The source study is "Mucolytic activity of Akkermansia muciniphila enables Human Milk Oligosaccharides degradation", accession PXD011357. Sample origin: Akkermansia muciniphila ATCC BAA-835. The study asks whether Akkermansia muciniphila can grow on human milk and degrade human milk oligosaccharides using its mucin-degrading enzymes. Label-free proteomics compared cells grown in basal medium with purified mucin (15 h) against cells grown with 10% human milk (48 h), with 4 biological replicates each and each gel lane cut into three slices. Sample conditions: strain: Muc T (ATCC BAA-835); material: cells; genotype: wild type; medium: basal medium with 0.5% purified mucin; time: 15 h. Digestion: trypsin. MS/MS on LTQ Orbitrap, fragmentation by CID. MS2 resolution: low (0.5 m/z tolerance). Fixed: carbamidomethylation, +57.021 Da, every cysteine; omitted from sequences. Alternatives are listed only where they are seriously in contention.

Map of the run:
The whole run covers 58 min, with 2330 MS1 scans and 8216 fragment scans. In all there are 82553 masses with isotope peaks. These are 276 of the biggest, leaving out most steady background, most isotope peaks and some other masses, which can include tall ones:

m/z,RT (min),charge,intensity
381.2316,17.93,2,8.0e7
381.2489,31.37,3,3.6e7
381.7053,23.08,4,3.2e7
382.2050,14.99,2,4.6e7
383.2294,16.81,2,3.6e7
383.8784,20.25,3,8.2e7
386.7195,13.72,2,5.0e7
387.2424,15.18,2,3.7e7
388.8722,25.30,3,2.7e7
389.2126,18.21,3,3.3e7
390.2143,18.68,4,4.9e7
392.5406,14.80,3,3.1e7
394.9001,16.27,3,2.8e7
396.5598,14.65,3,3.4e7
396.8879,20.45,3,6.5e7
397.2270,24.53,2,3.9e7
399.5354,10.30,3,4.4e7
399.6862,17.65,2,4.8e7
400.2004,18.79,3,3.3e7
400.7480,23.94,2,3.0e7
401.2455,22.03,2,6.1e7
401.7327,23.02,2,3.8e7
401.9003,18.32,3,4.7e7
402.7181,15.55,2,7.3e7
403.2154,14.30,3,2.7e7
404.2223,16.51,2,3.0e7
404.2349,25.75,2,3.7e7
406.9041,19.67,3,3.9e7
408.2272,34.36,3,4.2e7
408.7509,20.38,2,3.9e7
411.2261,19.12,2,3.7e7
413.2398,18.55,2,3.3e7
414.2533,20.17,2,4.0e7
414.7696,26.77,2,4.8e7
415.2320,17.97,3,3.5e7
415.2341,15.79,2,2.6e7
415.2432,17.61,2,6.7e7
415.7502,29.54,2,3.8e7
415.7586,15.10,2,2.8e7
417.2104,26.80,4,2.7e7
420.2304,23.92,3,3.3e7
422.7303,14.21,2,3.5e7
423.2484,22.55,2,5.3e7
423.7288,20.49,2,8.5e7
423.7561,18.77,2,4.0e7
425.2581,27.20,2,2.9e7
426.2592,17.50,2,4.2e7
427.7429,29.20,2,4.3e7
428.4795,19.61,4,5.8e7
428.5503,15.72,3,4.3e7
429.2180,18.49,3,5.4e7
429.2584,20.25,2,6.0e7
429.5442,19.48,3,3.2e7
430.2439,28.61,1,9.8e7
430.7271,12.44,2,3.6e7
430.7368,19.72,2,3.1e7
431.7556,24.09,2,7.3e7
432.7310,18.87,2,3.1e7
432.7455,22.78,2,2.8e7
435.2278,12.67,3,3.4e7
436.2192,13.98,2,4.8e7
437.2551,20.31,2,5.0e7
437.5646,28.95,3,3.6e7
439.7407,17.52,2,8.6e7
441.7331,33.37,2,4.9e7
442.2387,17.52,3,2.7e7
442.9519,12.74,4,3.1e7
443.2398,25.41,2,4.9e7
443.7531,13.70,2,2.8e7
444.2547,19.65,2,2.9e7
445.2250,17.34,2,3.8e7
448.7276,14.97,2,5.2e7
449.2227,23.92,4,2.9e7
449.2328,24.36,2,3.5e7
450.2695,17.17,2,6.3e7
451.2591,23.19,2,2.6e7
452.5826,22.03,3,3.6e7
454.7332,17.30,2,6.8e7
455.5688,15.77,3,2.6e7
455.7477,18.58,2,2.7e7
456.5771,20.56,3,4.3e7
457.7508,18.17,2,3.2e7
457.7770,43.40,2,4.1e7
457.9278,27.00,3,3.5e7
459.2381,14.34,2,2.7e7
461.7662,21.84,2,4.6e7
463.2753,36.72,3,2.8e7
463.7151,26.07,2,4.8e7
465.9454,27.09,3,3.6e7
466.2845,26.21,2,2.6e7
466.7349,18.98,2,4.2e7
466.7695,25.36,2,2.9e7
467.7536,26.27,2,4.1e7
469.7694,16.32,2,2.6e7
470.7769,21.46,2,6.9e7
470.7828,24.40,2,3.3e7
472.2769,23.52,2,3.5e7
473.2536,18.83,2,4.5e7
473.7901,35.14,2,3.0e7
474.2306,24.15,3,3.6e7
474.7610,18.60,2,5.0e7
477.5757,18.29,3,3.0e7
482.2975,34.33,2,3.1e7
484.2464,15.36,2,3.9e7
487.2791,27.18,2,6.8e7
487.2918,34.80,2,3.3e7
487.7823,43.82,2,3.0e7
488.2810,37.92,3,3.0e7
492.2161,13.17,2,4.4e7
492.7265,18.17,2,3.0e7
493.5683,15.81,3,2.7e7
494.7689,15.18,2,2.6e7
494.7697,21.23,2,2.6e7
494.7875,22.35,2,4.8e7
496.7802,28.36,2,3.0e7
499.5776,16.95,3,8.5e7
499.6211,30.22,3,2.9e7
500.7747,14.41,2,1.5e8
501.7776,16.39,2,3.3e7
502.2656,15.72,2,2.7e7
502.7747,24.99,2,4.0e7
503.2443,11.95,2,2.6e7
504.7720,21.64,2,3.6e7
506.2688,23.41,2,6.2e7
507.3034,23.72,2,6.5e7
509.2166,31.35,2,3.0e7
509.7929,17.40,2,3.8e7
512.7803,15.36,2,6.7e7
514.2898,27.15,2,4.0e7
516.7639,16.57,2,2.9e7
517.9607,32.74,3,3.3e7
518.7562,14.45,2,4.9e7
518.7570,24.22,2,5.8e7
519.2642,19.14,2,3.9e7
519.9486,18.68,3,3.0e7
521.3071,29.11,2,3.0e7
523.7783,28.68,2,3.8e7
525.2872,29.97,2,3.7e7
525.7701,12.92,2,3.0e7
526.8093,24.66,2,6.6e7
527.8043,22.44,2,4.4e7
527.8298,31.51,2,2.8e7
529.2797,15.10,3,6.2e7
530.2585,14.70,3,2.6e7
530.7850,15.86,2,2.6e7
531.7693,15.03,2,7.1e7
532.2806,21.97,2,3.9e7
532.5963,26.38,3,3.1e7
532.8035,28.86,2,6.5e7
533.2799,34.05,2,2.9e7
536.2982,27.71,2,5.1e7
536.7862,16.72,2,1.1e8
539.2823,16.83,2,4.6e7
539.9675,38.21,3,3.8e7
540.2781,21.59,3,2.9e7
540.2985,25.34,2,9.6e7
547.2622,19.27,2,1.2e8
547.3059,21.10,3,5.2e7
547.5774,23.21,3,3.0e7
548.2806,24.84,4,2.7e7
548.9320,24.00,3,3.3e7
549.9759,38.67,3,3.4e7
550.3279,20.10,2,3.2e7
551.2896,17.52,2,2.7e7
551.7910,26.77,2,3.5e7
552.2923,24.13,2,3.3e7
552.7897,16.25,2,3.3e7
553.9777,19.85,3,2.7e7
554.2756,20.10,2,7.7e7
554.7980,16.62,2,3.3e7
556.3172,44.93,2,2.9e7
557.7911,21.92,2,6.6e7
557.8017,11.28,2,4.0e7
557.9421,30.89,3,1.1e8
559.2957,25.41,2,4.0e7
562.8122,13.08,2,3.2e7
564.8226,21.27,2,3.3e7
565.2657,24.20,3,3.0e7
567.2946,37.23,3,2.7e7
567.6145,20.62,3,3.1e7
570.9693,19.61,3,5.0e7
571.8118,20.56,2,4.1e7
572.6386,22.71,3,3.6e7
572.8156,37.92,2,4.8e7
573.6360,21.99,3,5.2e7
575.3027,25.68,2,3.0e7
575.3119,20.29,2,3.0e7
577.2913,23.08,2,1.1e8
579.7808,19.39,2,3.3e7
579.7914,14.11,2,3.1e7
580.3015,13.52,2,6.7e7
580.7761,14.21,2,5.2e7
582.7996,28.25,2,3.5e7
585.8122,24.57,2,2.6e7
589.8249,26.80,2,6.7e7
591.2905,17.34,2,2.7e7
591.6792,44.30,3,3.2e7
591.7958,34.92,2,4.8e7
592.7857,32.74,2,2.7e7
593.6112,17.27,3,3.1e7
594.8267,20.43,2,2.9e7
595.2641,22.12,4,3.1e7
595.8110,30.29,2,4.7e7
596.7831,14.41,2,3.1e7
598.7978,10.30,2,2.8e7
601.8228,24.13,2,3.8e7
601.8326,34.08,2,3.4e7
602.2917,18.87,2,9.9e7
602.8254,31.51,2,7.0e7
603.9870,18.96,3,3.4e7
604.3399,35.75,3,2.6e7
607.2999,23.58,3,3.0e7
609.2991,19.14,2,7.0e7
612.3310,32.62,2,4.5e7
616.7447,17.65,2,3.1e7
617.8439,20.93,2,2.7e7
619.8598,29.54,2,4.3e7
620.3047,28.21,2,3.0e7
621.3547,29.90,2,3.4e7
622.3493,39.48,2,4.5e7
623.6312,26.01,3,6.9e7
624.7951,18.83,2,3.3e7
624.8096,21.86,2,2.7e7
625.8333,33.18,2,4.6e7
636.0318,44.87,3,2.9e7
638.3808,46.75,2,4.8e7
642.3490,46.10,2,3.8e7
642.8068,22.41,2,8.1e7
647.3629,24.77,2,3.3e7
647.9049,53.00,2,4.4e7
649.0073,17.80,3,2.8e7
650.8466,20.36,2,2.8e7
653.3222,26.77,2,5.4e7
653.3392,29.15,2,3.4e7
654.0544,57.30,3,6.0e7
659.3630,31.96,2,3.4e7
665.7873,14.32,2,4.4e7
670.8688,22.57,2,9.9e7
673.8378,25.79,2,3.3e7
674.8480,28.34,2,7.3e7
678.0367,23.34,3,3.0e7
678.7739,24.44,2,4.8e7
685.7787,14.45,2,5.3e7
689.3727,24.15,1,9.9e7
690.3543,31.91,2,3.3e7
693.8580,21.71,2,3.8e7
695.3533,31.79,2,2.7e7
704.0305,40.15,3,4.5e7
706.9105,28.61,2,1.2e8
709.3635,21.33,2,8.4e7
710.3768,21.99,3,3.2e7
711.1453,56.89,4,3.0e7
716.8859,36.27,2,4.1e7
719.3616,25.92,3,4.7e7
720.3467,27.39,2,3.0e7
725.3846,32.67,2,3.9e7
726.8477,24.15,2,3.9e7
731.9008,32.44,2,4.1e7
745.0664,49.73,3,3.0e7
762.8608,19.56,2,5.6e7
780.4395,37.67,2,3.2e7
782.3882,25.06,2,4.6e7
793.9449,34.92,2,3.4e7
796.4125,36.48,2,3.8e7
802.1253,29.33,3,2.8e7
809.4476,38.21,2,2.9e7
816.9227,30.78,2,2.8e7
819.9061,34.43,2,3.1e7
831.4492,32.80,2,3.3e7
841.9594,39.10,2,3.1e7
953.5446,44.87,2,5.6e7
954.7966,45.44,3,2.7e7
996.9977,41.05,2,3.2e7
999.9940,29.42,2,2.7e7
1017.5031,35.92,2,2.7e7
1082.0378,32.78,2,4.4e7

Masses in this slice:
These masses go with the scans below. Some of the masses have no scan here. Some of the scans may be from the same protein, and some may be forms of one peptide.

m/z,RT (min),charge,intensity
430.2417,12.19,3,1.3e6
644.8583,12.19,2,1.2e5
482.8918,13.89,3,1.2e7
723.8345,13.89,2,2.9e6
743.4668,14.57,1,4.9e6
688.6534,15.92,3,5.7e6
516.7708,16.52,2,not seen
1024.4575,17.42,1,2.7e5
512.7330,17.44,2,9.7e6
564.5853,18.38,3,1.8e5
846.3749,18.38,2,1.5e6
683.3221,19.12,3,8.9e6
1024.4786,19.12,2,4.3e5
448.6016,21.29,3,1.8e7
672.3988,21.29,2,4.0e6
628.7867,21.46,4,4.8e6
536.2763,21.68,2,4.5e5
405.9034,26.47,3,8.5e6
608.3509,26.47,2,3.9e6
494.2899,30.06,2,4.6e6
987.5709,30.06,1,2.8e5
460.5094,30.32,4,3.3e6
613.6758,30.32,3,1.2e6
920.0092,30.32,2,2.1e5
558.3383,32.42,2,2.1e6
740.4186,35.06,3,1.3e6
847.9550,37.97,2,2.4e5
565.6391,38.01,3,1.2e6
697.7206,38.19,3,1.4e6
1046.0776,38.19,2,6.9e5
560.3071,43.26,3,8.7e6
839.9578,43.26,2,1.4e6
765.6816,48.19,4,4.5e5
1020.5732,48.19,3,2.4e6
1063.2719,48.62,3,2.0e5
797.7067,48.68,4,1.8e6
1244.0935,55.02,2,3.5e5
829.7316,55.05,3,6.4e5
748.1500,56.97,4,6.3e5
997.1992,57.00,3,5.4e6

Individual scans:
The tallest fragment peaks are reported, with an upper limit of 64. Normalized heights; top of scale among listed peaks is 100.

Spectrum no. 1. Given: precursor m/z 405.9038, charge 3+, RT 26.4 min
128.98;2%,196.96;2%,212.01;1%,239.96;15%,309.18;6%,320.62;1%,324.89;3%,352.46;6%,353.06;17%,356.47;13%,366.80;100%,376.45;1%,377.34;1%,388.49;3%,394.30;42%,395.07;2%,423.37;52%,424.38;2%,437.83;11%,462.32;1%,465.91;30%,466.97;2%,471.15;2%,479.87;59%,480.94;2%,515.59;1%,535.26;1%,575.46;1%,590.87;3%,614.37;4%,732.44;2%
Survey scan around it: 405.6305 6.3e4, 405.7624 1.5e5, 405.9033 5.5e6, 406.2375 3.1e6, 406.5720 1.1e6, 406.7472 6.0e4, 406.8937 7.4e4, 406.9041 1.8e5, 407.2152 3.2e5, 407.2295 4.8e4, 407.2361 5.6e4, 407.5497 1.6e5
Candidate peptides:
- EQLIDQLTKK (prob. 99%)
Source protein: DNA-directed RNA polymerase subunit beta (rpoB, B2UQY2)
Fragment annotation:
366.80 → y6^2+
479.87 → y8^2+
423.37 → y7^2+
353.06 → b3-H2O
239.96 → b2-H2O
309.18 → y5^2+
732.44 → y6

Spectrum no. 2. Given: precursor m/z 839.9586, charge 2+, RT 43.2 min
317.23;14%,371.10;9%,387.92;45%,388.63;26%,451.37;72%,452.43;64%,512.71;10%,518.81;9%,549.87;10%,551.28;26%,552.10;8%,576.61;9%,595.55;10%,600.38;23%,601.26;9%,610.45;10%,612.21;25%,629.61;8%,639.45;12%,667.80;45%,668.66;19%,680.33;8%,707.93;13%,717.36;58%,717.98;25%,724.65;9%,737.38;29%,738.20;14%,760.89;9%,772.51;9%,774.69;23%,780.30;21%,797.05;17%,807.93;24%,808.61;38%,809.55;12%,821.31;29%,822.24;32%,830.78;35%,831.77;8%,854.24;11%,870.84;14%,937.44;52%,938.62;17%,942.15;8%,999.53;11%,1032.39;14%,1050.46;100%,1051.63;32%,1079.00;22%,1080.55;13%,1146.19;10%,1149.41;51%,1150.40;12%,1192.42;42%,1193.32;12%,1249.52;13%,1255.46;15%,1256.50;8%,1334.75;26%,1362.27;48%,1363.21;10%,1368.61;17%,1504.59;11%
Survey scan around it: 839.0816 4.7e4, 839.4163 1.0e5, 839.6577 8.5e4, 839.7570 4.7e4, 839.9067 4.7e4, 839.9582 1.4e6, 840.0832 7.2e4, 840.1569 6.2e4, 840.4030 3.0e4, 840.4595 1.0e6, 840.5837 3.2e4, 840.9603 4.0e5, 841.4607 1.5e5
Candidate peptides:
- MNVGQVLEAHLGIAAR (prob. 99%)
Source protein: DNA-directed RNA polymerase subunit beta (rpoB, B2UQY2)
Fragment annotation:
1050.46 → y10
717.36 → y14^2+ or b14^2+
937.44 → y9
1149.41 → y11
667.80 → y13^2+
1192.42 → b11
808.61 → y8
830.78 → precursor-H2O^2+
1051.63 → y10 isotope
737.38 → y7
1334.75 → y13
612.21 → b6-NH3
774.69 → y15^2+
600.38 → y6
938.62 → y9 isotope
317.23 → y3 or a3
738.20 → y7 isotope
1249.52 → b12
639.45 → y12^2+
1193.32 → b11 isotope
1150.40 → y11 isotope
809.55 → y8 isotope
1504.59 → b15
854.24 → b8-NH3
942.15 → b9

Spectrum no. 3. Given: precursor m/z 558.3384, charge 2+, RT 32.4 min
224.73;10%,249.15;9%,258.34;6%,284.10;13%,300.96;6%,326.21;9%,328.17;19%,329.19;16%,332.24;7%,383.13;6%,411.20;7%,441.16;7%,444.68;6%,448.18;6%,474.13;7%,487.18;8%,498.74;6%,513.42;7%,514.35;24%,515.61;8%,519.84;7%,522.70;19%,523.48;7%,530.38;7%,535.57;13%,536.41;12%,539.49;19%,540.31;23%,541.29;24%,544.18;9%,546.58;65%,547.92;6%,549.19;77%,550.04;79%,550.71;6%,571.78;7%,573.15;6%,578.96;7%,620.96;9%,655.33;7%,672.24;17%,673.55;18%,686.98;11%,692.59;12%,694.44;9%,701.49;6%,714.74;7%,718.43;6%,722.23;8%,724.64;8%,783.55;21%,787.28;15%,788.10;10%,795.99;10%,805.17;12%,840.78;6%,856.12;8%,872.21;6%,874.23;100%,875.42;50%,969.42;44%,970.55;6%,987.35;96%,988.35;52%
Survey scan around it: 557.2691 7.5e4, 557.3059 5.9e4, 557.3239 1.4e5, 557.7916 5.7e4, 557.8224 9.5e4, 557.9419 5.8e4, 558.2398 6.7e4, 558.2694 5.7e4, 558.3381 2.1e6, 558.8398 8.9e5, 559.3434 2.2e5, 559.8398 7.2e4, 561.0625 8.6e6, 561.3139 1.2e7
Candidate peptides:
- KLSDILLGEK (prob. 99%)
Source protein: DNA-directed RNA polymerase subunit beta (rpoB, B2UQY2)
Fragment annotation:
874.23 → y8
987.35 → y9
550.04 → precursor-NH3^2+
549.19 → precursor-H2O^2+
988.35 → y9 isotope
875.42 → y8 isotope
969.42 → b9
672.24 → y6
787.28 → y7
788.10 → y7 isotope
655.33 → y6-NH3
300.96 → a3
970.55 → b9 isotope

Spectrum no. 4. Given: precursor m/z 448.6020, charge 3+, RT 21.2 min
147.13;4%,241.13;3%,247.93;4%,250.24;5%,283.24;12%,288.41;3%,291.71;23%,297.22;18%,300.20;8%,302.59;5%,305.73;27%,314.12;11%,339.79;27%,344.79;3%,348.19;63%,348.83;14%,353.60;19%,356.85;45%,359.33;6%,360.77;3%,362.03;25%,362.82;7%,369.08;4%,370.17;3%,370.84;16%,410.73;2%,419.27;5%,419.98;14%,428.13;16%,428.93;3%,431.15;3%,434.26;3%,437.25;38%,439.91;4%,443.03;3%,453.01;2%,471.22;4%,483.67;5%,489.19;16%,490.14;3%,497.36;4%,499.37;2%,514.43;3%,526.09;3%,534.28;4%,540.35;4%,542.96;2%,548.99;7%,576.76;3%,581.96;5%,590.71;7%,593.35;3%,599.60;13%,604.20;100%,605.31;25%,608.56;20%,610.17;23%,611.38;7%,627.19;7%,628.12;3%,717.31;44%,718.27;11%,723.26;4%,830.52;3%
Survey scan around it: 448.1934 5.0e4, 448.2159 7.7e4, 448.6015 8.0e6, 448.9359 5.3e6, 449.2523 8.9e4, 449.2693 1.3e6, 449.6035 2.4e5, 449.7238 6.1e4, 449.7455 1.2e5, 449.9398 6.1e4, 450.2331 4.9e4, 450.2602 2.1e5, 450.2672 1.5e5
Candidate peptides:
- KKEQLIDQLTK (prob. 99%)
Source protein: DNA-directed RNA polymerase subunit beta (rpoB, B2UQY2)
Fragment annotation:
604.20 → y5
717.31 → y6
605.31 → y5 isotope
608.56 → y10^2+
489.19 → y4
370.84 → b6^2+
428.13 → b7^2+
599.60 → b10^2+ or y10-H2O^2+
314.12 → b5^2+
718.27 → y6 isotope
627.19 → b5
359.33 → y6^2+
302.59 → y5^2+
247.93 → y2
369.08 → b3-NH3
147.13 → y1
628.12 → b5 isotope
830.52 → y7
490.14 → y4 isotope

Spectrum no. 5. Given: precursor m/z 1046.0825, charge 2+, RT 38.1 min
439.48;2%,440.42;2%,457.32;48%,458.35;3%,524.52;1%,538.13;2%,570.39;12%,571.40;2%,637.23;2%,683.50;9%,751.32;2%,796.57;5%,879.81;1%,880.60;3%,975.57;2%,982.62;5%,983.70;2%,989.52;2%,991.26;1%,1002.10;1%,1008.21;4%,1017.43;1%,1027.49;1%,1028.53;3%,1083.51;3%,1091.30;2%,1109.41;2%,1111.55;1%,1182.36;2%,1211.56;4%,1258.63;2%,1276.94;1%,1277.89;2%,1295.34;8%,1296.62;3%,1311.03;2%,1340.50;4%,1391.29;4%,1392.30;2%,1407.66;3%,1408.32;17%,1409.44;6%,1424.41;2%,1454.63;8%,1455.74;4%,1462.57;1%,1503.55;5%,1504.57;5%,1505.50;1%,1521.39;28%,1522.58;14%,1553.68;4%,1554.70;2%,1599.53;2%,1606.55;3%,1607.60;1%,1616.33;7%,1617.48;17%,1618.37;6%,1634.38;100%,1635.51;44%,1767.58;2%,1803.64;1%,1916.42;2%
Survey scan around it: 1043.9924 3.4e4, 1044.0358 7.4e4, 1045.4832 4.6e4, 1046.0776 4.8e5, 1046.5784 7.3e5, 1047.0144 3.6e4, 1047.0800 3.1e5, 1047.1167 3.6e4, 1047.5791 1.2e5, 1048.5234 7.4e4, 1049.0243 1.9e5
Candidate peptides:
- IPLDVVNEQTGEIIIPANR (prob. 99%)
Source protein: DNA-directed RNA polymerase subunit beta (rpoB, B2UQY2)
Fragment annotation:
457.32 → y4
1521.39 → b14
1408.32 → b13
1522.58 → b14 isotope
570.39 → y5
683.50 → y6
1454.63 → y13
1295.34 → b12
1409.44 → b13 isotope
982.62 → y9
1503.55 → b14-H2O
796.57 → y7
1553.68 → y14
1211.56 → y11
1008.21 → b9
1340.50 → y12
1455.74 → y13 isotope
1083.51 → y10
458.35 → y4 isotope
880.60 → b8
1091.30 → b10-H2O
571.40 → y5 isotope
637.23 → b6
1109.41 → b10
983.70 → y9 isotope
751.32 → b7
1554.70 → y14 isotope

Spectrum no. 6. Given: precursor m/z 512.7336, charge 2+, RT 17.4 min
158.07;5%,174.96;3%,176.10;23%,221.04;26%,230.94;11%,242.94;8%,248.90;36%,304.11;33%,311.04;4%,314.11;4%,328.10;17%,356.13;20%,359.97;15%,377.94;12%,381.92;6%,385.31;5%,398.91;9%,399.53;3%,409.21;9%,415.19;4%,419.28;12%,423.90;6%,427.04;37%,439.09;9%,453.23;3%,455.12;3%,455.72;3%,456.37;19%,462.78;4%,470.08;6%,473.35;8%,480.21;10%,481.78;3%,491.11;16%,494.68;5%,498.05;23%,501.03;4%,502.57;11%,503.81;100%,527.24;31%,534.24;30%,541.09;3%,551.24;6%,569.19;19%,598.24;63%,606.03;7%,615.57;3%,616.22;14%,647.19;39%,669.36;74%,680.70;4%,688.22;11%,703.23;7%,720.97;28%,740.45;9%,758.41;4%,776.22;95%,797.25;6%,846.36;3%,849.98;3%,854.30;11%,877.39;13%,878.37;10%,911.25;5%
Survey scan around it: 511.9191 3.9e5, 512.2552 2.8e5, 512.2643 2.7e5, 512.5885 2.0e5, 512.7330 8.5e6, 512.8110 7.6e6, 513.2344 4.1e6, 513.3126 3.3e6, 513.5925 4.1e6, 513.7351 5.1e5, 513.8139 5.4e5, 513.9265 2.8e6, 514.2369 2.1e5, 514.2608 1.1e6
Candidate peptides:
- FTELDDER (prob. 99%)
Source protein: DNA-directed RNA polymerase subunit beta (rpoB, B2UQY2)
Fragment annotation:
503.81 → precursor-H2O^2+
776.22 → y6
647.19 → y5
248.90 → b2
304.11 → y2
534.24 → y4
221.04 → a2
491.11 → b4
359.97 → b3-H2O
877.39 → y7
419.28 → y3
377.94 → b3
230.94 → b2-H2O
439.09 → y7^2+
703.23 → b6-H2O
606.03 → b5
158.07 → y1-NH3
174.96 → y1

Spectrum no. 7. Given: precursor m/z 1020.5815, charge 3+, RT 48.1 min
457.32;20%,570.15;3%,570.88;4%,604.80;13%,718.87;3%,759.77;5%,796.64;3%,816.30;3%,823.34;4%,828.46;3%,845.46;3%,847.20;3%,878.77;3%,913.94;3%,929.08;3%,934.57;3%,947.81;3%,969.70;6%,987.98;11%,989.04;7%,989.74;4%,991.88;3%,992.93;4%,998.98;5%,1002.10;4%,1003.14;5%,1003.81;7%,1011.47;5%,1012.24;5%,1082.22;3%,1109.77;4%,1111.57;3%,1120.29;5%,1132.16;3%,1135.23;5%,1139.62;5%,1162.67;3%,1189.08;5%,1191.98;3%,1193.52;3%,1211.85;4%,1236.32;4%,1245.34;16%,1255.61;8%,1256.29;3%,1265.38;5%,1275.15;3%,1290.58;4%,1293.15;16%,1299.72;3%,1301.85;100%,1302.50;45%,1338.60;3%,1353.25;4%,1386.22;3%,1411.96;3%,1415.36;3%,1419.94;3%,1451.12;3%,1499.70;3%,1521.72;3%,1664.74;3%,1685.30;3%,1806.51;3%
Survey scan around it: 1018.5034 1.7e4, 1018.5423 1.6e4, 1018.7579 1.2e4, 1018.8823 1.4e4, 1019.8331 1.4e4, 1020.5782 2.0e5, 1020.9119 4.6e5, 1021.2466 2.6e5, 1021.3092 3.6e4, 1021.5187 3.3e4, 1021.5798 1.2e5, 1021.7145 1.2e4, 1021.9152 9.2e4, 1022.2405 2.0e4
Against scan 5, the neutral mass is about 968.57 Da heavier. The peaks in common include that scan's y4, y7 and y11.
Candidate peptides:
- LSDILLGEKIPLDVVNEQTGEIIIPANR (prob. 90%)
Source protein: DNA-directed RNA polymerase subunit beta (rpoB, B2UQY2)
Fragment annotation:
1301.85 → b24^2+
457.32 → y4
1293.15 → b12 or b24-H2O^2+
1245.34 → b23^2+
969.70 → b9
1211.85 → y11
796.64 → y7

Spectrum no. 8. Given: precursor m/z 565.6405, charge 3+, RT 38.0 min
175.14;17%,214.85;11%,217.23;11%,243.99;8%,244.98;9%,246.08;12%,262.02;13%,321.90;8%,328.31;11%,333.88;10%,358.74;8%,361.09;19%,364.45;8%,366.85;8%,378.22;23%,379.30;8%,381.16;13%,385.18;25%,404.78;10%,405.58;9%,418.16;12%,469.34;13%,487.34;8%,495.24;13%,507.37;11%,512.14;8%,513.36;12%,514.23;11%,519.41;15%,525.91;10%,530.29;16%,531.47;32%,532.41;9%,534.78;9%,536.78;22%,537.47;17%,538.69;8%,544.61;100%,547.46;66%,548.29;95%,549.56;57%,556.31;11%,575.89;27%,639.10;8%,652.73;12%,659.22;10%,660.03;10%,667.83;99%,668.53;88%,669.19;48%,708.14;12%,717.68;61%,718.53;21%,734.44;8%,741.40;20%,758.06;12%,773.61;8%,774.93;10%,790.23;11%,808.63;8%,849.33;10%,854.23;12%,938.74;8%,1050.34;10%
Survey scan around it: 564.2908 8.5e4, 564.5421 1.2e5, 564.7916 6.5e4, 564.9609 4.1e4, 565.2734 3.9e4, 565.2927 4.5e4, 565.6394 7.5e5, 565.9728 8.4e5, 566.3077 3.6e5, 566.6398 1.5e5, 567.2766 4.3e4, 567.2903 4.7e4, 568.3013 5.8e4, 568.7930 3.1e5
Candidate peptides:
- M[+15.9949]NVGQVLEAHLGIAAR (prob. 99%)
Source protein: DNA-directed RNA polymerase subunit beta (rpoB, B2UQY2)
Fragment annotation:
667.83 → y13^2+
548.29 → b10^2+
717.68 → y14^2+
741.40 → b7-NH3
361.09 → b3
175.14 → y1
262.02 → b2
418.16 → b4
246.08 → y2
404.78 → y8^2+
525.91 → y10^2+
244.98 → b2-NH3
487.34 → y5
243.99 → b2-H2O or y5^2+

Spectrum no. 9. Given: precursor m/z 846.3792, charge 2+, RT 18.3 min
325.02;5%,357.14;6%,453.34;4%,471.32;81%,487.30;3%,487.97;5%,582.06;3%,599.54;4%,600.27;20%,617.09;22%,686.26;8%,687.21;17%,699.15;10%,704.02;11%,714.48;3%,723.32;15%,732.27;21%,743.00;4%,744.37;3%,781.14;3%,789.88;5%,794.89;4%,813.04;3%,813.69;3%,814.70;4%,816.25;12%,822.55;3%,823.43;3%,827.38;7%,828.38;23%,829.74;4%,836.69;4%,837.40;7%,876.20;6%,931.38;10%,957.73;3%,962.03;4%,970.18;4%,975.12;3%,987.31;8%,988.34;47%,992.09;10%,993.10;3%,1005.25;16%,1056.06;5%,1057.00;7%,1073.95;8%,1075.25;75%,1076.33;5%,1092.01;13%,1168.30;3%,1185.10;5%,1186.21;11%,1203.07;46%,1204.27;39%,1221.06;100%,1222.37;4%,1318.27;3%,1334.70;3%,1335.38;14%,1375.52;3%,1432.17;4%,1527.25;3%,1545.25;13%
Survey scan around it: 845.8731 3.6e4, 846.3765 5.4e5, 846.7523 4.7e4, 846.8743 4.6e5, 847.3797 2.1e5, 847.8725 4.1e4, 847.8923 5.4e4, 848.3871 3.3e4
Candidate peptides:
- LDQMESGDESEPGGLK (prob. 99%)
Source protein: DNA-directed RNA polymerase subunit beta (rpoB, B2UQY2)
Fragment annotation:
1221.06 → b11
471.32 → y5
1075.25 → y11
988.34 → y10
617.09 → b5
732.27 → y14^2+
600.27 → y6
687.21 → y7
1005.25 → b9
723.32 → y14-H2O^2+
1335.38 → y13
1545.25 → b15
1092.01 → b10
816.25 → y8
704.02 → b6
931.38 → y9
987.31 → b9-H2O
686.26 → b6-H2O
837.40 → precursor-H2O^2+
876.20 → b8
789.88 → y15^2+
487.97 → b4
1076.33 → y11 isotope
743.00 → b7-H2O
970.18 → y10-H2O
1375.52 → b13
582.06 → y6-H2O
1318.27 → b12

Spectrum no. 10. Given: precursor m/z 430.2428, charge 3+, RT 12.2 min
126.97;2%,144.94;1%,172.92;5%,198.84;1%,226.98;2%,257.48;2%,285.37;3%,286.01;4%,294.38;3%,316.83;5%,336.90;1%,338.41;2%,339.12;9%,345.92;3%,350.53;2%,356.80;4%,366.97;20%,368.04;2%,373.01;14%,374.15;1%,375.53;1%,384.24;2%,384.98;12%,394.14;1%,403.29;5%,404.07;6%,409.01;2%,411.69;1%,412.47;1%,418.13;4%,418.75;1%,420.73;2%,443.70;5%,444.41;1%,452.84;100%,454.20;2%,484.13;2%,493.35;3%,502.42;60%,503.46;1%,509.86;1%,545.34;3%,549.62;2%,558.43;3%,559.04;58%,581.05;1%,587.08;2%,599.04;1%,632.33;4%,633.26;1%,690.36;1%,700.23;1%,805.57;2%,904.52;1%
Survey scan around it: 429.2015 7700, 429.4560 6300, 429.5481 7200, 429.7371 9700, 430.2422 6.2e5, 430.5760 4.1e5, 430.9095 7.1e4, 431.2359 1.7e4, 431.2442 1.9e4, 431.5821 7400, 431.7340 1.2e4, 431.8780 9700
Candidate peptides:
- GDLVVDSAEKKK (prob. 99%)
Source protein: DNA-directed RNA polymerase subunit beta (rpoB, B2UQY2)
Fragment annotation:
452.84 → y8^2+
502.42 → y9^2+
559.04 → y10^2+
366.97 → b4-H2O or y10-H2O^3+
373.01 → y10^3+
384.98 → b4
172.92 → b2
286.01 → b3
493.35 → y9-H2O^2+
345.92 → y6^2+

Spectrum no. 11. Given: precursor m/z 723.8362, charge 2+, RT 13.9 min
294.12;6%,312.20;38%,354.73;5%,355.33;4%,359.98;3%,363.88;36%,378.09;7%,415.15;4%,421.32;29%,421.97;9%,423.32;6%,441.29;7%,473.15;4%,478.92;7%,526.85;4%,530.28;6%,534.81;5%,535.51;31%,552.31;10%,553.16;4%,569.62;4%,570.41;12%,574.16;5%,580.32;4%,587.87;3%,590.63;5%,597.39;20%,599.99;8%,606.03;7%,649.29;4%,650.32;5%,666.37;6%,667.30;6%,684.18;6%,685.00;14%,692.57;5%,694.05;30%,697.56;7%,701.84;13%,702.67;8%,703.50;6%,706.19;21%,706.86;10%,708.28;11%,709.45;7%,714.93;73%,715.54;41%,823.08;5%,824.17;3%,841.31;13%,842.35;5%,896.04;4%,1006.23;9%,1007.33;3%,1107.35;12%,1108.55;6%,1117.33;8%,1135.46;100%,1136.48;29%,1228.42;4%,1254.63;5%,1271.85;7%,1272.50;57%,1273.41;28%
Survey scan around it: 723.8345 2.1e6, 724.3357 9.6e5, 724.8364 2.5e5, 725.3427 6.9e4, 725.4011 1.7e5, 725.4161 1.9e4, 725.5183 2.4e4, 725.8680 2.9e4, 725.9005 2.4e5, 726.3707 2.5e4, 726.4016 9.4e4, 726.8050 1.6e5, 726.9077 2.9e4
Compared with scan 6, this peptide measures about 422.21 Da heavier. Recurring here: scan 6's b3. Shifted by that mass, divided by the ion's charge: that scan's y1 to 597.39 (y4 here), y3 to 841.31 (y6 here), y7^2+ to 650.32 (y10^2+ here).
Candidate peptides:
- FTELDDEREHR (prob. 99%)
Source protein: DNA-directed RNA polymerase subunit beta (rpoB, B2UQY2)
Fragment annotation:
1135.46 → b9
714.93 → precursor-H2O^2+
1272.50 → b10
312.20 → y2
363.88 → y5^2+
535.51 → y8^2+
1136.48 → b9 isotope
421.32 → y6^2+
1273.41 → b10 isotope
597.39 → y4
841.31 → y6
708.28 → y5-H2O
1006.23 → b8
1117.33 → b9-H2O
478.92 → y7^2+
441.29 → y3
378.09 → b3
423.32 → y3-H2O
294.12 → y2-H2O
1254.63 → b10-H2O
842.35 → y6 isotope
650.32 → y10^2+
580.32 → y4-NH3
473.15 → b4-H2O
359.98 → b3-H2O
1007.33 → b8 isotope

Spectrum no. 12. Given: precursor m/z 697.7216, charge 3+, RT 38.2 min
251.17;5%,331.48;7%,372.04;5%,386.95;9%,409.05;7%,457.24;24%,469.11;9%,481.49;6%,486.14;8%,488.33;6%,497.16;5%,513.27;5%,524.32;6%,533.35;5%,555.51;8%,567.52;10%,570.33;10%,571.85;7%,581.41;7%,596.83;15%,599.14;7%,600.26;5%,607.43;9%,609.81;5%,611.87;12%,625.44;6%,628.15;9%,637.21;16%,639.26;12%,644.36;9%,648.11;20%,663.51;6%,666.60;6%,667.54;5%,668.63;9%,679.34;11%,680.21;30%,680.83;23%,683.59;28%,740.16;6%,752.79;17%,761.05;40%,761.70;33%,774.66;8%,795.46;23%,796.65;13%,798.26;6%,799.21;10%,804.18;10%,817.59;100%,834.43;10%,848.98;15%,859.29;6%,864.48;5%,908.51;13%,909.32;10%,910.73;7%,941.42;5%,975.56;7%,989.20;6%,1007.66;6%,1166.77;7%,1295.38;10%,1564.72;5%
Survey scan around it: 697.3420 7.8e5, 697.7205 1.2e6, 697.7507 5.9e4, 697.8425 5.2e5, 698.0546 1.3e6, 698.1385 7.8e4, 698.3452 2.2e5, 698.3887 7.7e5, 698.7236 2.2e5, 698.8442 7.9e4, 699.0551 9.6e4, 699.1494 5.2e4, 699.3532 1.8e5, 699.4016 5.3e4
The same neutral mass as scan 5, at another charge and at about the same time. Recurring here: scan 5's b6, y4, y5 and y6.
Candidate peptides:
- IPLDVVNEQTGEIIIPANR (prob. 90%)
Source protein: DNA-directed RNA polymerase subunit beta (rpoB, B2UQY2)
Fragment annotation:
817.59 → b15^2+
761.05 → b14^2+
683.59 → y6
457.24 → y4
648.11 → b12^2+
752.79 → b14-H2O^2+ or b14-NH3^2+
637.21 → b6
908.51 → y8-NH3
639.26 → b12-H2O^2+
570.33 → y5
555.51 → b10^2+
1166.77 → b11
533.35 → y10-H2O^2+

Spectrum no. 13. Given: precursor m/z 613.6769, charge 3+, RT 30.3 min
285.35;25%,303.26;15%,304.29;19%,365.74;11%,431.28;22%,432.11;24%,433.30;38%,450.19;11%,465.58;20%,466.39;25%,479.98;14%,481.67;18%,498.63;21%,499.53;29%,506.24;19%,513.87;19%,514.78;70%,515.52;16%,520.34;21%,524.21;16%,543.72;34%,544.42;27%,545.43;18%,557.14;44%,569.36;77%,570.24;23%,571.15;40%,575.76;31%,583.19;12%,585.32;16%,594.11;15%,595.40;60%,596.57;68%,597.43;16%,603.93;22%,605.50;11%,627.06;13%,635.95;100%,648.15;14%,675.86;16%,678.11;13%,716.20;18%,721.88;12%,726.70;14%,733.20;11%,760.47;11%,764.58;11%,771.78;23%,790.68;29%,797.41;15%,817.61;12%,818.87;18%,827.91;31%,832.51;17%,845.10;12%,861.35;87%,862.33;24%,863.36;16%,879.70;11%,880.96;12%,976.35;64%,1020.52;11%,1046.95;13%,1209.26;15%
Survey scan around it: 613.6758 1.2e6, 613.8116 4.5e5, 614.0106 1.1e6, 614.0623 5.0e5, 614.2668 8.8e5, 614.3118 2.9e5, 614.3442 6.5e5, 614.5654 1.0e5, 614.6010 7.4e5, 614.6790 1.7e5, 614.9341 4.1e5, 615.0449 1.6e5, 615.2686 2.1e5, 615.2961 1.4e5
Candidate peptides:
- LALVHDHIEIEPSPIR (prob. 99%)
Source protein: DNA-directed RNA polymerase subunit beta (rpoB, B2UQY2)
Fragment annotation:
635.95 → b11^2+
569.36 → y5
514.78 → b9^2+ or y13^3+
571.15 → b10^2+
827.91 → y14^2+
285.35 → y5^2+
570.24 → y5 isotope
771.78 → y13^2+
627.06 → b11-H2O^2+
721.88 → y12^2+
450.19 → b8^2+

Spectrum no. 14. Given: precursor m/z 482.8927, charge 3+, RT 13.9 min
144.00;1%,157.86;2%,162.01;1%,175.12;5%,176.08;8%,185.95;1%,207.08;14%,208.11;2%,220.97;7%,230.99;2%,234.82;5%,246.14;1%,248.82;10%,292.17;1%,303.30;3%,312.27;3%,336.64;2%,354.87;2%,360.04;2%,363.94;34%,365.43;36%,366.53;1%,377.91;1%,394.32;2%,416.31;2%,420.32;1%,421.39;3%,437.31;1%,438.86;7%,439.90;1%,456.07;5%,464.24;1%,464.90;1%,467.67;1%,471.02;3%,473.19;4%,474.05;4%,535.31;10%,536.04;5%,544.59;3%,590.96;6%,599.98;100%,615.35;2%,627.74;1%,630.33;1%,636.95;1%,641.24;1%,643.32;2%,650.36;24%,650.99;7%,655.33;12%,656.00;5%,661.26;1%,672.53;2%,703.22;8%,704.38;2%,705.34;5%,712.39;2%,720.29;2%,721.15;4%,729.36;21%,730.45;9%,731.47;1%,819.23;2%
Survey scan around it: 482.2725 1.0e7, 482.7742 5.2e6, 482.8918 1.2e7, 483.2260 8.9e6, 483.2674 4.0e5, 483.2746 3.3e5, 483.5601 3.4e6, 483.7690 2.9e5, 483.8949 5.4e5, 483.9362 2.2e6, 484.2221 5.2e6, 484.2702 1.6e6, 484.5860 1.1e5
The same neutral mass as scan 11, at another charge and at about the same time. The peaks in common include scan 11's y5^2+, y8^2+ and y10^2+.
Candidate peptides:
- FTELDDEREHR (prob. 99%)
Source protein: DNA-directed RNA polymerase subunit beta (rpoB, B2UQY2)
Fragment annotation:
599.98 → y9^2+
363.94 → y5^2+
650.36 → y10^2+
535.31 → y8^2+
248.82 → b2
703.22 → b6-H2O
175.12 → y1
721.15 → b6
473.19 → b4-H2O
704.38 → b6-H2O isotope

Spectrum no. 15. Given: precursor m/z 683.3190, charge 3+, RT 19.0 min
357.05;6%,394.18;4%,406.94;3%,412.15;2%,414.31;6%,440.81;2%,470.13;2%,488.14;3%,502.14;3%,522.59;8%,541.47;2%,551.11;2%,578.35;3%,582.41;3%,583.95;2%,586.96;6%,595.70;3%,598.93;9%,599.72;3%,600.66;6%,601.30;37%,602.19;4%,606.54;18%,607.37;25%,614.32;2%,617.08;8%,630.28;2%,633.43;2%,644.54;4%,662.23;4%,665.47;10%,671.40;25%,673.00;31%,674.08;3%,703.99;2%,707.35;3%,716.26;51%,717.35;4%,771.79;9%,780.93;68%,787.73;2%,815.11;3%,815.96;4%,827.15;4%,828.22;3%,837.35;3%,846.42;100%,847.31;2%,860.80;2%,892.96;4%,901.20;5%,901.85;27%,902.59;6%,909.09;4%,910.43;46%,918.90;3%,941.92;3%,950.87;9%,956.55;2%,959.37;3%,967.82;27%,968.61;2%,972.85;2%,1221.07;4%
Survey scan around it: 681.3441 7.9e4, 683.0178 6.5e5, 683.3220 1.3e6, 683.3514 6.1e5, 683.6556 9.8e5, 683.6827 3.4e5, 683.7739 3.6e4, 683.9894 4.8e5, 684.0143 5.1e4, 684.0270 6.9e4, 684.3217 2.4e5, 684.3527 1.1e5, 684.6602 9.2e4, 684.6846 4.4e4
Relative to scan 9, this peptide measures about 356.19 Da heavier. Recurring here: scan 9's b4 and b5. Shifted by that mass, divided by the ion's charge: that scan's y6 to 956.55 (y9 here), y14^2+ to 910.43 (y17^2+ here), y15^2+ to 967.82 (y18^2+ here).
Candidate peptides:
- LDQMESGDESEPGGLKEVK (prob. 90%)
Source protein: DNA-directed RNA polymerase subunit beta (rpoB, B2UQY2)
Fragment annotation:
846.42 → y16^2+
780.93 → y15^2+
716.26 → y14^2+
910.43 → y17^2+
673.00 → y13^2+
901.85 → b17^2+
967.82 → y18^2+
607.37 → y17^3+
598.93 → b5-H2O
771.79 → y15-H2O^2+
522.59 → y10^2+
617.08 → b5
586.96 → y11^2+
488.14 → b4
956.55 → y9

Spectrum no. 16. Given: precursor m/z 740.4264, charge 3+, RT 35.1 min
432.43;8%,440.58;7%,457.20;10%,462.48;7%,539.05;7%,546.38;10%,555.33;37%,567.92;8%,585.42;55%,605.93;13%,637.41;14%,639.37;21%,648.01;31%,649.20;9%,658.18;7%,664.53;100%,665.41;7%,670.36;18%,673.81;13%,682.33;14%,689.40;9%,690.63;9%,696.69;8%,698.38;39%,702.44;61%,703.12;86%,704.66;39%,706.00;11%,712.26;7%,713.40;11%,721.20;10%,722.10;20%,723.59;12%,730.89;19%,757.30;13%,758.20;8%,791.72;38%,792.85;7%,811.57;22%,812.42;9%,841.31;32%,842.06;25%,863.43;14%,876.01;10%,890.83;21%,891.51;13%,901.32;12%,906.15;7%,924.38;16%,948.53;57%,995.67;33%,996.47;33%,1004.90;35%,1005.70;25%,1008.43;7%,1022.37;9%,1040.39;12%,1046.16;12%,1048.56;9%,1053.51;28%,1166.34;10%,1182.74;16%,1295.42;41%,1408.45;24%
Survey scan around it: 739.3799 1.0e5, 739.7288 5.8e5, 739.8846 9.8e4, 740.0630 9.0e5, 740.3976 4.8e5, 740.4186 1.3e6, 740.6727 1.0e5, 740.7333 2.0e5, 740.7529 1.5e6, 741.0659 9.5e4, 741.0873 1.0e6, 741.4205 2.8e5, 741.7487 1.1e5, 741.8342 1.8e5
Relative to scan 5, this peptide measures about 128.11 Da heavier. Recurring here: scan 5's b6, b9 and b12. Moved by the same mass: scan 5's y4 to 585.42 (y5 here), y5 to 698.38 (y6 here), y6 to 811.57 (y7 here), y7 to 924.38 (y8 here).
Candidate peptides:
- IPLDVVNEQTGEIIIPANRK (prob. 90%)
Source protein: DNA-directed RNA polymerase subunit beta (rpoB, B2UQY2)
Fragment annotation:
703.12 → y19^3+
948.53 → y17^2+
585.42 → y5
1295.42 → b12
698.38 → y6
704.66 → b13^2+
791.72 → y14^2+
555.33 → b10^2+
1004.90 → y18^2+
841.31 → y15^2+
648.01 → b12^2+
1053.51 → y9 or y19^2+
811.57 → y7
890.83 → y16^2+
639.37 → b12-H2O^2+
670.36 → y12^2+ or y18^3+
924.38 → y8
863.43 → b8-NH3
637.41 → b6
546.38 → b10-H2O^2+
1166.34 → b11
812.42 → y7 isotope
440.58 → b8^2+
1008.43 → b9

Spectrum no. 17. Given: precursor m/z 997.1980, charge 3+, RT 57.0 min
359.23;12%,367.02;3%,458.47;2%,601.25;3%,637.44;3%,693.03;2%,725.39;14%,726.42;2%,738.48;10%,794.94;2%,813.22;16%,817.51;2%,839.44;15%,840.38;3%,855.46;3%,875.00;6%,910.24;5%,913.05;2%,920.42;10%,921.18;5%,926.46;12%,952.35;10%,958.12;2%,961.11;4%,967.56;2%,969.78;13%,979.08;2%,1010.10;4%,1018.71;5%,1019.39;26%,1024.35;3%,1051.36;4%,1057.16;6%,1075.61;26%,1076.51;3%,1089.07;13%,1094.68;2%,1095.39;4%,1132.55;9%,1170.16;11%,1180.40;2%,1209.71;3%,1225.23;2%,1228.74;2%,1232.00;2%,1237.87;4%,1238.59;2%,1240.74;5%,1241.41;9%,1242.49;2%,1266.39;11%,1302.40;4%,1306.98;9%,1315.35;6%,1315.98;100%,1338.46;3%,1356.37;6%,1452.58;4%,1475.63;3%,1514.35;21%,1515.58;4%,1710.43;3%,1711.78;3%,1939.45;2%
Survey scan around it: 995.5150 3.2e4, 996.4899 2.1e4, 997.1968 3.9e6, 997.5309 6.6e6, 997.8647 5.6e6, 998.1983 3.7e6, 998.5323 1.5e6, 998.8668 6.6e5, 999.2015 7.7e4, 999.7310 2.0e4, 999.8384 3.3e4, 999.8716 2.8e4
Candidate peptides:
- IVPEQDMPFLADGTPVDIVLNPLGVPSR (prob. 99%)
Source protein: DNA-directed RNA polymerase subunit beta (rpoB, B2UQY2)
Fragment annotation:
1315.98 → b25^2+
1019.39 → b19^2+
1075.61 → b20^2+
1514.35 → b14
813.22 → b7
839.44 → y8
725.39 → y7
969.78 → b18^2+
1089.07 → y21^2+
359.23 → y3
1170.16 → b10
1266.39 → b24^2+
738.48 → y14^2+
952.35 → y9
1241.41 → b11
1306.98 → b25-H2O^2+
1356.37 → b12
875.00 → y17^2+
1057.16 → b9
1051.36 → y10
1237.87 → b23^2+
1338.46 → b12-H2O
840.38 → y8 isotope
1475.63 → y14
1242.49 → b11 isotope
726.42 → y7 isotope

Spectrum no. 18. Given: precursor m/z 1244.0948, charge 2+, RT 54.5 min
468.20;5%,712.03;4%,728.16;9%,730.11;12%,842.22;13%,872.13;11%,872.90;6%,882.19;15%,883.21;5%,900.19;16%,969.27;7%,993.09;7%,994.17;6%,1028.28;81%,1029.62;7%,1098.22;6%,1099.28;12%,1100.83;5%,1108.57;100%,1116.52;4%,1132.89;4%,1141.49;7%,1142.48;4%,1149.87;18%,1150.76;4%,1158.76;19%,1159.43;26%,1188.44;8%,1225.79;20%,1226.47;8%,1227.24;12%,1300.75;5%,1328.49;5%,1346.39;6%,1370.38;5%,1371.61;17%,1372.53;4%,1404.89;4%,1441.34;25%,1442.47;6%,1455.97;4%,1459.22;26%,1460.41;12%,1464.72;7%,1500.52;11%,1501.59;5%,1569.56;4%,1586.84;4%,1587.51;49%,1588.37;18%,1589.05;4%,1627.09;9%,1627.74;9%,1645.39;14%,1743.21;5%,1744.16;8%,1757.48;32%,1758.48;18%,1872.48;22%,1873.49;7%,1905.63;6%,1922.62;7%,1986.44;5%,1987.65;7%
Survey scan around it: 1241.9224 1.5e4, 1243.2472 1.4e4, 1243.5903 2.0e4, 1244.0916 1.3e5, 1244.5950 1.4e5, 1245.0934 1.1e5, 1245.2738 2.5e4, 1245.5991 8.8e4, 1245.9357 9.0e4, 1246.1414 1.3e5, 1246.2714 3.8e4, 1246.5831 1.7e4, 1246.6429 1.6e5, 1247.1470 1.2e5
Candidate peptides:
- VATPVFDGISEETIWNYMSEAK (prob. 99%)
Source protein: DNA-directed RNA polymerase subunit beta (rpoB, B2UQY2)
Fragment annotation:
1108.57 → y19^2+
1028.28 → y8
1587.51 → y13
1757.48 → y15
1159.43 → y20^2+
1441.34 → b14-H2O
1872.48 → y16
1149.87 → y20-H2O^2+
1758.48 → y15 isotope
1588.37 → y13 isotope
1371.61 → y11
900.19 → b9
882.19 → b9-H2O
1645.39 → b15
842.22 → y7
730.11 → b7
1227.24 → b12-H2O
1099.28 → y19-H2O^2+ or b11-NH3
1500.52 → y12
872.13 → a9
1627.74 → b15-H2O
728.16 → y6
1922.62 → b17
969.27 → b10-H2O
1141.49 → y9
1873.49 → y16 isotope
1098.22 → b11-H2O
1346.39 → b13
1442.47 → b14-H2O isotope
1905.63 → b17-NH3
1501.59 → y12 isotope
468.20 → b5
883.21 → b9-H2O isotope
1328.49 → b13-H2O
1372.53 → y11 isotope
1569.56 → y13-H2O
1116.52 → b11
712.03 → b7-H2O
1142.48 → y9 isotope

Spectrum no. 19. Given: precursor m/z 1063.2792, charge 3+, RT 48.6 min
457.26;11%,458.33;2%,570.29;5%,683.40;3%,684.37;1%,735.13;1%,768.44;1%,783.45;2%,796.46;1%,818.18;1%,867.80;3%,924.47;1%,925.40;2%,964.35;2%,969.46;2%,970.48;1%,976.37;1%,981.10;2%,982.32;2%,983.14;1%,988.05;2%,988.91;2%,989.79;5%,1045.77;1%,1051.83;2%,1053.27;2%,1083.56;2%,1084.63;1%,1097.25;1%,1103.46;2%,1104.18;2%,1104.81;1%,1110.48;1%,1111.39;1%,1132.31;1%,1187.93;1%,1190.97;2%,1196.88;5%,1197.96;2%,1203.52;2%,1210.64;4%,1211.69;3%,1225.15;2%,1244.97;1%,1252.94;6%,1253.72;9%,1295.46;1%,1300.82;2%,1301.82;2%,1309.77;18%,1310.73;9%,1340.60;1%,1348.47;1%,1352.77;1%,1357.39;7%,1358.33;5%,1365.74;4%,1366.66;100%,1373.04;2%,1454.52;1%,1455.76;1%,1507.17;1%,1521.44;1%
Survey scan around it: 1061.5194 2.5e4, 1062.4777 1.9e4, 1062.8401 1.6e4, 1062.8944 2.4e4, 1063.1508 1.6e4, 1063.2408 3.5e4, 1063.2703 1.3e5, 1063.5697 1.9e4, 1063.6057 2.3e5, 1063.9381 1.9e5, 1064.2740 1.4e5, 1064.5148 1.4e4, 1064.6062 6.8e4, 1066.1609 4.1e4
Against scan 5, the neutral mass is about 1096.67 Da heavier. Shared peaks include that scan's y4, y5 and y6.
Candidate peptides:
- KLSDILLGEKIPLDVVNEQTGEIIIPANR (prob. 90%)
Source protein: DNA-directed RNA polymerase subunit beta (rpoB, B2UQY2)
Fragment annotation:
1366.66 → b25^2+
1309.77 → b24^2+
457.26 → y4
1357.39 → b25-H2O^2+
1196.88 → b22^2+
989.79 → y18^2+
570.29 → y5
1210.64 → b11
683.40 → y6
1103.46 → b20^2+
1053.27 → b19^2+
783.45 → b7
458.33 → y4 isotope
684.37 → y6 isotope

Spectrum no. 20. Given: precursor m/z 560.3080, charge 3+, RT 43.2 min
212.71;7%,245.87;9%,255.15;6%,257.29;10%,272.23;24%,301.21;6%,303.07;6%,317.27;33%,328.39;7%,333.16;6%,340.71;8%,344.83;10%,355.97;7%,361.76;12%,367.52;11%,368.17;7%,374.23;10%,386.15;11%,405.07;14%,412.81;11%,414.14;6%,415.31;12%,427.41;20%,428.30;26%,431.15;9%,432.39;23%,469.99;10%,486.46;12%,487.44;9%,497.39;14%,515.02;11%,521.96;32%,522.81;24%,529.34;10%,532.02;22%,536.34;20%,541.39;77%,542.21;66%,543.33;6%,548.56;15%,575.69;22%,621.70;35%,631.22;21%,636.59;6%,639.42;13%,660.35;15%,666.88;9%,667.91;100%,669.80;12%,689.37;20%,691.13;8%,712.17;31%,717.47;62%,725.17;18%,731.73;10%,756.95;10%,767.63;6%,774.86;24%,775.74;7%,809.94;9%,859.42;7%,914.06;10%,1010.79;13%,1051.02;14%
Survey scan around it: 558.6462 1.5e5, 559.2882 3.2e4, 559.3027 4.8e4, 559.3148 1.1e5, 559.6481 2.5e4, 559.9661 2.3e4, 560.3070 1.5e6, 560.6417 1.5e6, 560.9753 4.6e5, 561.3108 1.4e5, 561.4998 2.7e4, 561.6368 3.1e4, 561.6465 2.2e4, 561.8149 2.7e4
The same neutral mass as scan 2, in a different charge state and at about the same time. The peaks in common include that scan's y12^2+, y13^2+ and y15^2+.
Candidate peptides:
- MNVGQVLEAHLGIAAR (prob. 99%)
Source protein: DNA-directed RNA polymerase subunit beta (rpoB, B2UQY2)
Fragment annotation:
667.91 → y13^2+
717.47 → y14^2+ or b14^2+
317.27 → y3
774.86 → y15^2+
575.69 → y11^2+
427.41 → b8-H2O^2+
405.07 → y8^2+
639.42 → y12^2+
374.23 → a4

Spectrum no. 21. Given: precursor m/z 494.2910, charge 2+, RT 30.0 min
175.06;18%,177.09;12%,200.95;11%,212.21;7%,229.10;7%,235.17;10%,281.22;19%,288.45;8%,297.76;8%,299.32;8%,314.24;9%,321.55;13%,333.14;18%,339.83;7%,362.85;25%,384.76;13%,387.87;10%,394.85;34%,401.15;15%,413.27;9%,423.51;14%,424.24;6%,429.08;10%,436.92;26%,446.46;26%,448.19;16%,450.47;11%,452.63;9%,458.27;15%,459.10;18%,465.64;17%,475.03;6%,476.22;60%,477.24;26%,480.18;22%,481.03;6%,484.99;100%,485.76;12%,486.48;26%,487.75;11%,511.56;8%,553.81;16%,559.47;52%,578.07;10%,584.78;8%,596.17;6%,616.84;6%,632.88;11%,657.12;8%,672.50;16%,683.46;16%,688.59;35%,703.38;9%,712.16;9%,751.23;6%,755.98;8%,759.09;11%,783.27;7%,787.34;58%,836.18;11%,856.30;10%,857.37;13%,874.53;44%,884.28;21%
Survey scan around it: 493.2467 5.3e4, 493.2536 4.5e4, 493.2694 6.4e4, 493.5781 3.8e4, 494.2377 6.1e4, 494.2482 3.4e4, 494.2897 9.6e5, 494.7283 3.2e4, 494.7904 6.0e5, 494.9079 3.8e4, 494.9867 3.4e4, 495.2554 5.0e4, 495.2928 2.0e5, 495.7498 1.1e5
Relative to scan 3, this peptide measures about 128.09 Da lighter. Recurring here: scan 3's y6, y7 and y8.
Candidate peptides:
- LSDILLGEK (prob. 98%)
Source protein: DNA-directed RNA polymerase subunit beta (rpoB, B2UQY2)
Fragment annotation:
484.99 → precursor-H2O^2+
787.34 → y7
559.47 → y5
874.53 → y8
446.46 → y4
333.14 → y3
672.50 → y6

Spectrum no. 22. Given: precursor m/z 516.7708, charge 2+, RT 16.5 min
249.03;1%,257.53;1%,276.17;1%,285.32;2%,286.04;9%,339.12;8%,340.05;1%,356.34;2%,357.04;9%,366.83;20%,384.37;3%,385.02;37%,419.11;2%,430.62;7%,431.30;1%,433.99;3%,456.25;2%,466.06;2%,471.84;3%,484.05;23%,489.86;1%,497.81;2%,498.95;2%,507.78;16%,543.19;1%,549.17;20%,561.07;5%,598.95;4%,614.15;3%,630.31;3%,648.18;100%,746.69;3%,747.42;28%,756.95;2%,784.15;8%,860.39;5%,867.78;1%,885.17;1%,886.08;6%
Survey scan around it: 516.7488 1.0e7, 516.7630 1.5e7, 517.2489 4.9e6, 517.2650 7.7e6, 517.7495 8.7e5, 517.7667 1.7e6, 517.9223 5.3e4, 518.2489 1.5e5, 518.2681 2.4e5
Relative to scan 10, this peptide measures about 256.18 Da lighter. Shared peaks include that scan's b3 and b4. Shifted by that mass, divided by the ion's charge: scan 10's y10^2+ to 430.62 (y8^2+ here).
Candidate peptides:
- GDLVVDSAEK (prob. 90%)
Source protein: DNA-directed RNA polymerase subunit beta (rpoB, B2UQY2)
Fragment annotation:
648.18 → y6
385.02 → b4
747.42 → y7
484.05 → b5
366.83 → b4-H2O
549.17 → y5
507.78 → precursor-H2O^2+
357.04 → a4
286.04 → b3
430.62 → y8^2+
886.08 → b9
860.39 → y8
433.99 → y4
630.31 → y6-H2O
456.25 → a5

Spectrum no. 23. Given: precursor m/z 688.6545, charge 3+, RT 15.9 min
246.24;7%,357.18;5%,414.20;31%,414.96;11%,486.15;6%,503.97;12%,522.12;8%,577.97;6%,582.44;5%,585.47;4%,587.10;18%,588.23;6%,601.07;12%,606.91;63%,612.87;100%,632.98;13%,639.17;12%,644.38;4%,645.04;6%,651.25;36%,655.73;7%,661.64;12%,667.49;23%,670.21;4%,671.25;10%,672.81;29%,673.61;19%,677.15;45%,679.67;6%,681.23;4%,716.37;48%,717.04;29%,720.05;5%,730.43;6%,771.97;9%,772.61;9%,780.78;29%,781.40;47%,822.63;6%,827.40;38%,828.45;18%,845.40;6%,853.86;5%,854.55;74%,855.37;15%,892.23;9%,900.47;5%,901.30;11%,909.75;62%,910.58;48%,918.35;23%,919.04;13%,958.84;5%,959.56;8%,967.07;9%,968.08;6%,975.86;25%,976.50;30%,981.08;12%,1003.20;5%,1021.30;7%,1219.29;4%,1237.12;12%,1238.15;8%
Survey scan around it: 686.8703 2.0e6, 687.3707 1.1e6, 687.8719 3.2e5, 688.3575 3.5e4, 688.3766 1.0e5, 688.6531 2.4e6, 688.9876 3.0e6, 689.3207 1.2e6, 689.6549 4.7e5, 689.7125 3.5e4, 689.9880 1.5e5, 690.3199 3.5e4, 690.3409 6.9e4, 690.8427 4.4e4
Compared with scan 15, the neutral mass is about 16.01 Da heavier. Recurring here: that scan's y10^2+, y11^2+, y13^2+, y14^2+ and y15^2+. Shifted by that mass, divided by the ion's charge: scan 15's b4 to 503.97, b5 to 632.98, b17^2+ to 909.75, y16^2+ to 854.55, y17^2+ to 918.35.
Candidate peptides:
- LDQM[+15.9949]ESGDESEPGGLKEVK (prob. 99%)
Source protein: DNA-directed RNA polymerase subunit beta (rpoB, B2UQY2)
Fragment annotation:
612.87 → y17^3+
854.55 → y16^2+
909.75 → b17^2+
716.37 → y14^2+
827.40 → y8
651.25 → y18^3+
414.20 → y8^2+
672.81 → y13^2+
780.78 → y15^2+
975.86 → y18^2+
918.35 → y17^2+
667.49 → b12^2+
828.45 → y8 isotope
587.10 → y11^2+
632.98 → b5
503.97 → b4
901.30 → b17-NH3^2+ or b17-H2O^2+
892.23 → b8
967.07 → y18-H2O^2+
522.12 → y10^2+
959.56 → b18^2+
246.24 → y2
1021.30 → b9
730.43 → y7
1003.20 → b9-H2O
720.05 → b6
644.38 → y12^2+
1219.29 → b11-H2O

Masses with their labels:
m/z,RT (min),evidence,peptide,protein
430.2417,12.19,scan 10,GDLVVDSAEKKK,rpoB
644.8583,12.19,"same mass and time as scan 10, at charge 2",GDLVVDSAEKKK,rpoB
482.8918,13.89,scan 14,FTELDDEREHR,rpoB
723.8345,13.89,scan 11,FTELDDEREHR,rpoB
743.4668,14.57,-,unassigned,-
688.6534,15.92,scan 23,LDQM[+15.9949]ESGDESEPGGLKEVK,rpoB
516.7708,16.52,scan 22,GDLVVDSAEK,rpoB
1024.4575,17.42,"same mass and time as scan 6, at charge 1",FTELDDER,rpoB
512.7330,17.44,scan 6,FTELDDER,rpoB
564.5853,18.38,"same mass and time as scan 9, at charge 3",LDQMESGDESEPGGLK,rpoB
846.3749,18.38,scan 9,LDQMESGDESEPGGLK,rpoB
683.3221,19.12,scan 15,LDQMESGDESEPGGLKEVK,rpoB
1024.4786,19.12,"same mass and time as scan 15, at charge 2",LDQMESGDESEPGGLKEVK,rpoB
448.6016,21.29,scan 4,KKEQLIDQLTK,rpoB
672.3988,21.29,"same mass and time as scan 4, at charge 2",KKEQLIDQLTK,rpoB
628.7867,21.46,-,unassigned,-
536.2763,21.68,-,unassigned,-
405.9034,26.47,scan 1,EQLIDQLTKK,rpoB
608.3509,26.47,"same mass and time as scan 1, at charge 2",EQLIDQLTKK,rpoB
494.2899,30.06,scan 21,LSDILLGEK,rpoB
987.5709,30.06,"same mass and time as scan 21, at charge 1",LSDILLGEK,rpoB
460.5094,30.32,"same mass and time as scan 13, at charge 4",LALVHDHIEIEPSPIR,rpoB
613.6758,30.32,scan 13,LALVHDHIEIEPSPIR,rpoB
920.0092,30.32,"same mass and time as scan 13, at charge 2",LALVHDHIEIEPSPIR,rpoB
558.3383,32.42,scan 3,KLSDILLGEK,rpoB
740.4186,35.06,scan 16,IPLDVVNEQTGEIIIPANRK,rpoB
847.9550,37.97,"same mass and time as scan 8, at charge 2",M[+15.9949]NVGQVLEAHLGIAAR,rpoB
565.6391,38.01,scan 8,M[+15.9949]NVGQVLEAHLGIAAR,rpoB
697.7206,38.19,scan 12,IPLDVVNEQTGEIIIPANR,rpoB
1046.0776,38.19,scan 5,IPLDVVNEQTGEIIIPANR,rpoB
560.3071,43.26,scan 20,MNVGQVLEAHLGIAAR,rpoB
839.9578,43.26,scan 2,MNVGQVLEAHLGIAAR,rpoB
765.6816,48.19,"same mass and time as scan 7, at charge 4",LSDILLGEKIPLDVVNEQTGEIIIPANR,rpoB
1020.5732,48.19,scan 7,LSDILLGEKIPLDVVNEQTGEIIIPANR,rpoB
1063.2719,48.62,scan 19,KLSDILLGEKIPLDVVNEQTGEIIIPANR,rpoB
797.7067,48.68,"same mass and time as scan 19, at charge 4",KLSDILLGEKIPLDVVNEQTGEIIIPANR,rpoB
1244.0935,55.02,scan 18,VATPVFDGISEETIWNYMSEAK,rpoB
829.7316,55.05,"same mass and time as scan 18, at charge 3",VATPVFDGISEETIWNYMSEAK,rpoB
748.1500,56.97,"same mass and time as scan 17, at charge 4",IVPEQDMPFLADGTPVDIVLNPLGVPSR,rpoB
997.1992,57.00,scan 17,IVPEQDMPFLADGTPVDIVLNPLGVPSR,rpoB

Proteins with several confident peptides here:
- Scans 1, 2, 3, 4, 5, 6, 7, 8, 9, 10, 11, 12, 13, 14, 15, 16, 17, 18, 19, 20, 21, 22 and 23: 18 peptides of DNA-directed RNA polymerase subunit beta (rpoB, B2UQY2). These scans cover residues 891-902, 914-954, 963-978, 992-1021, 1049-1092 and 1098-1119 of its 1312 residues.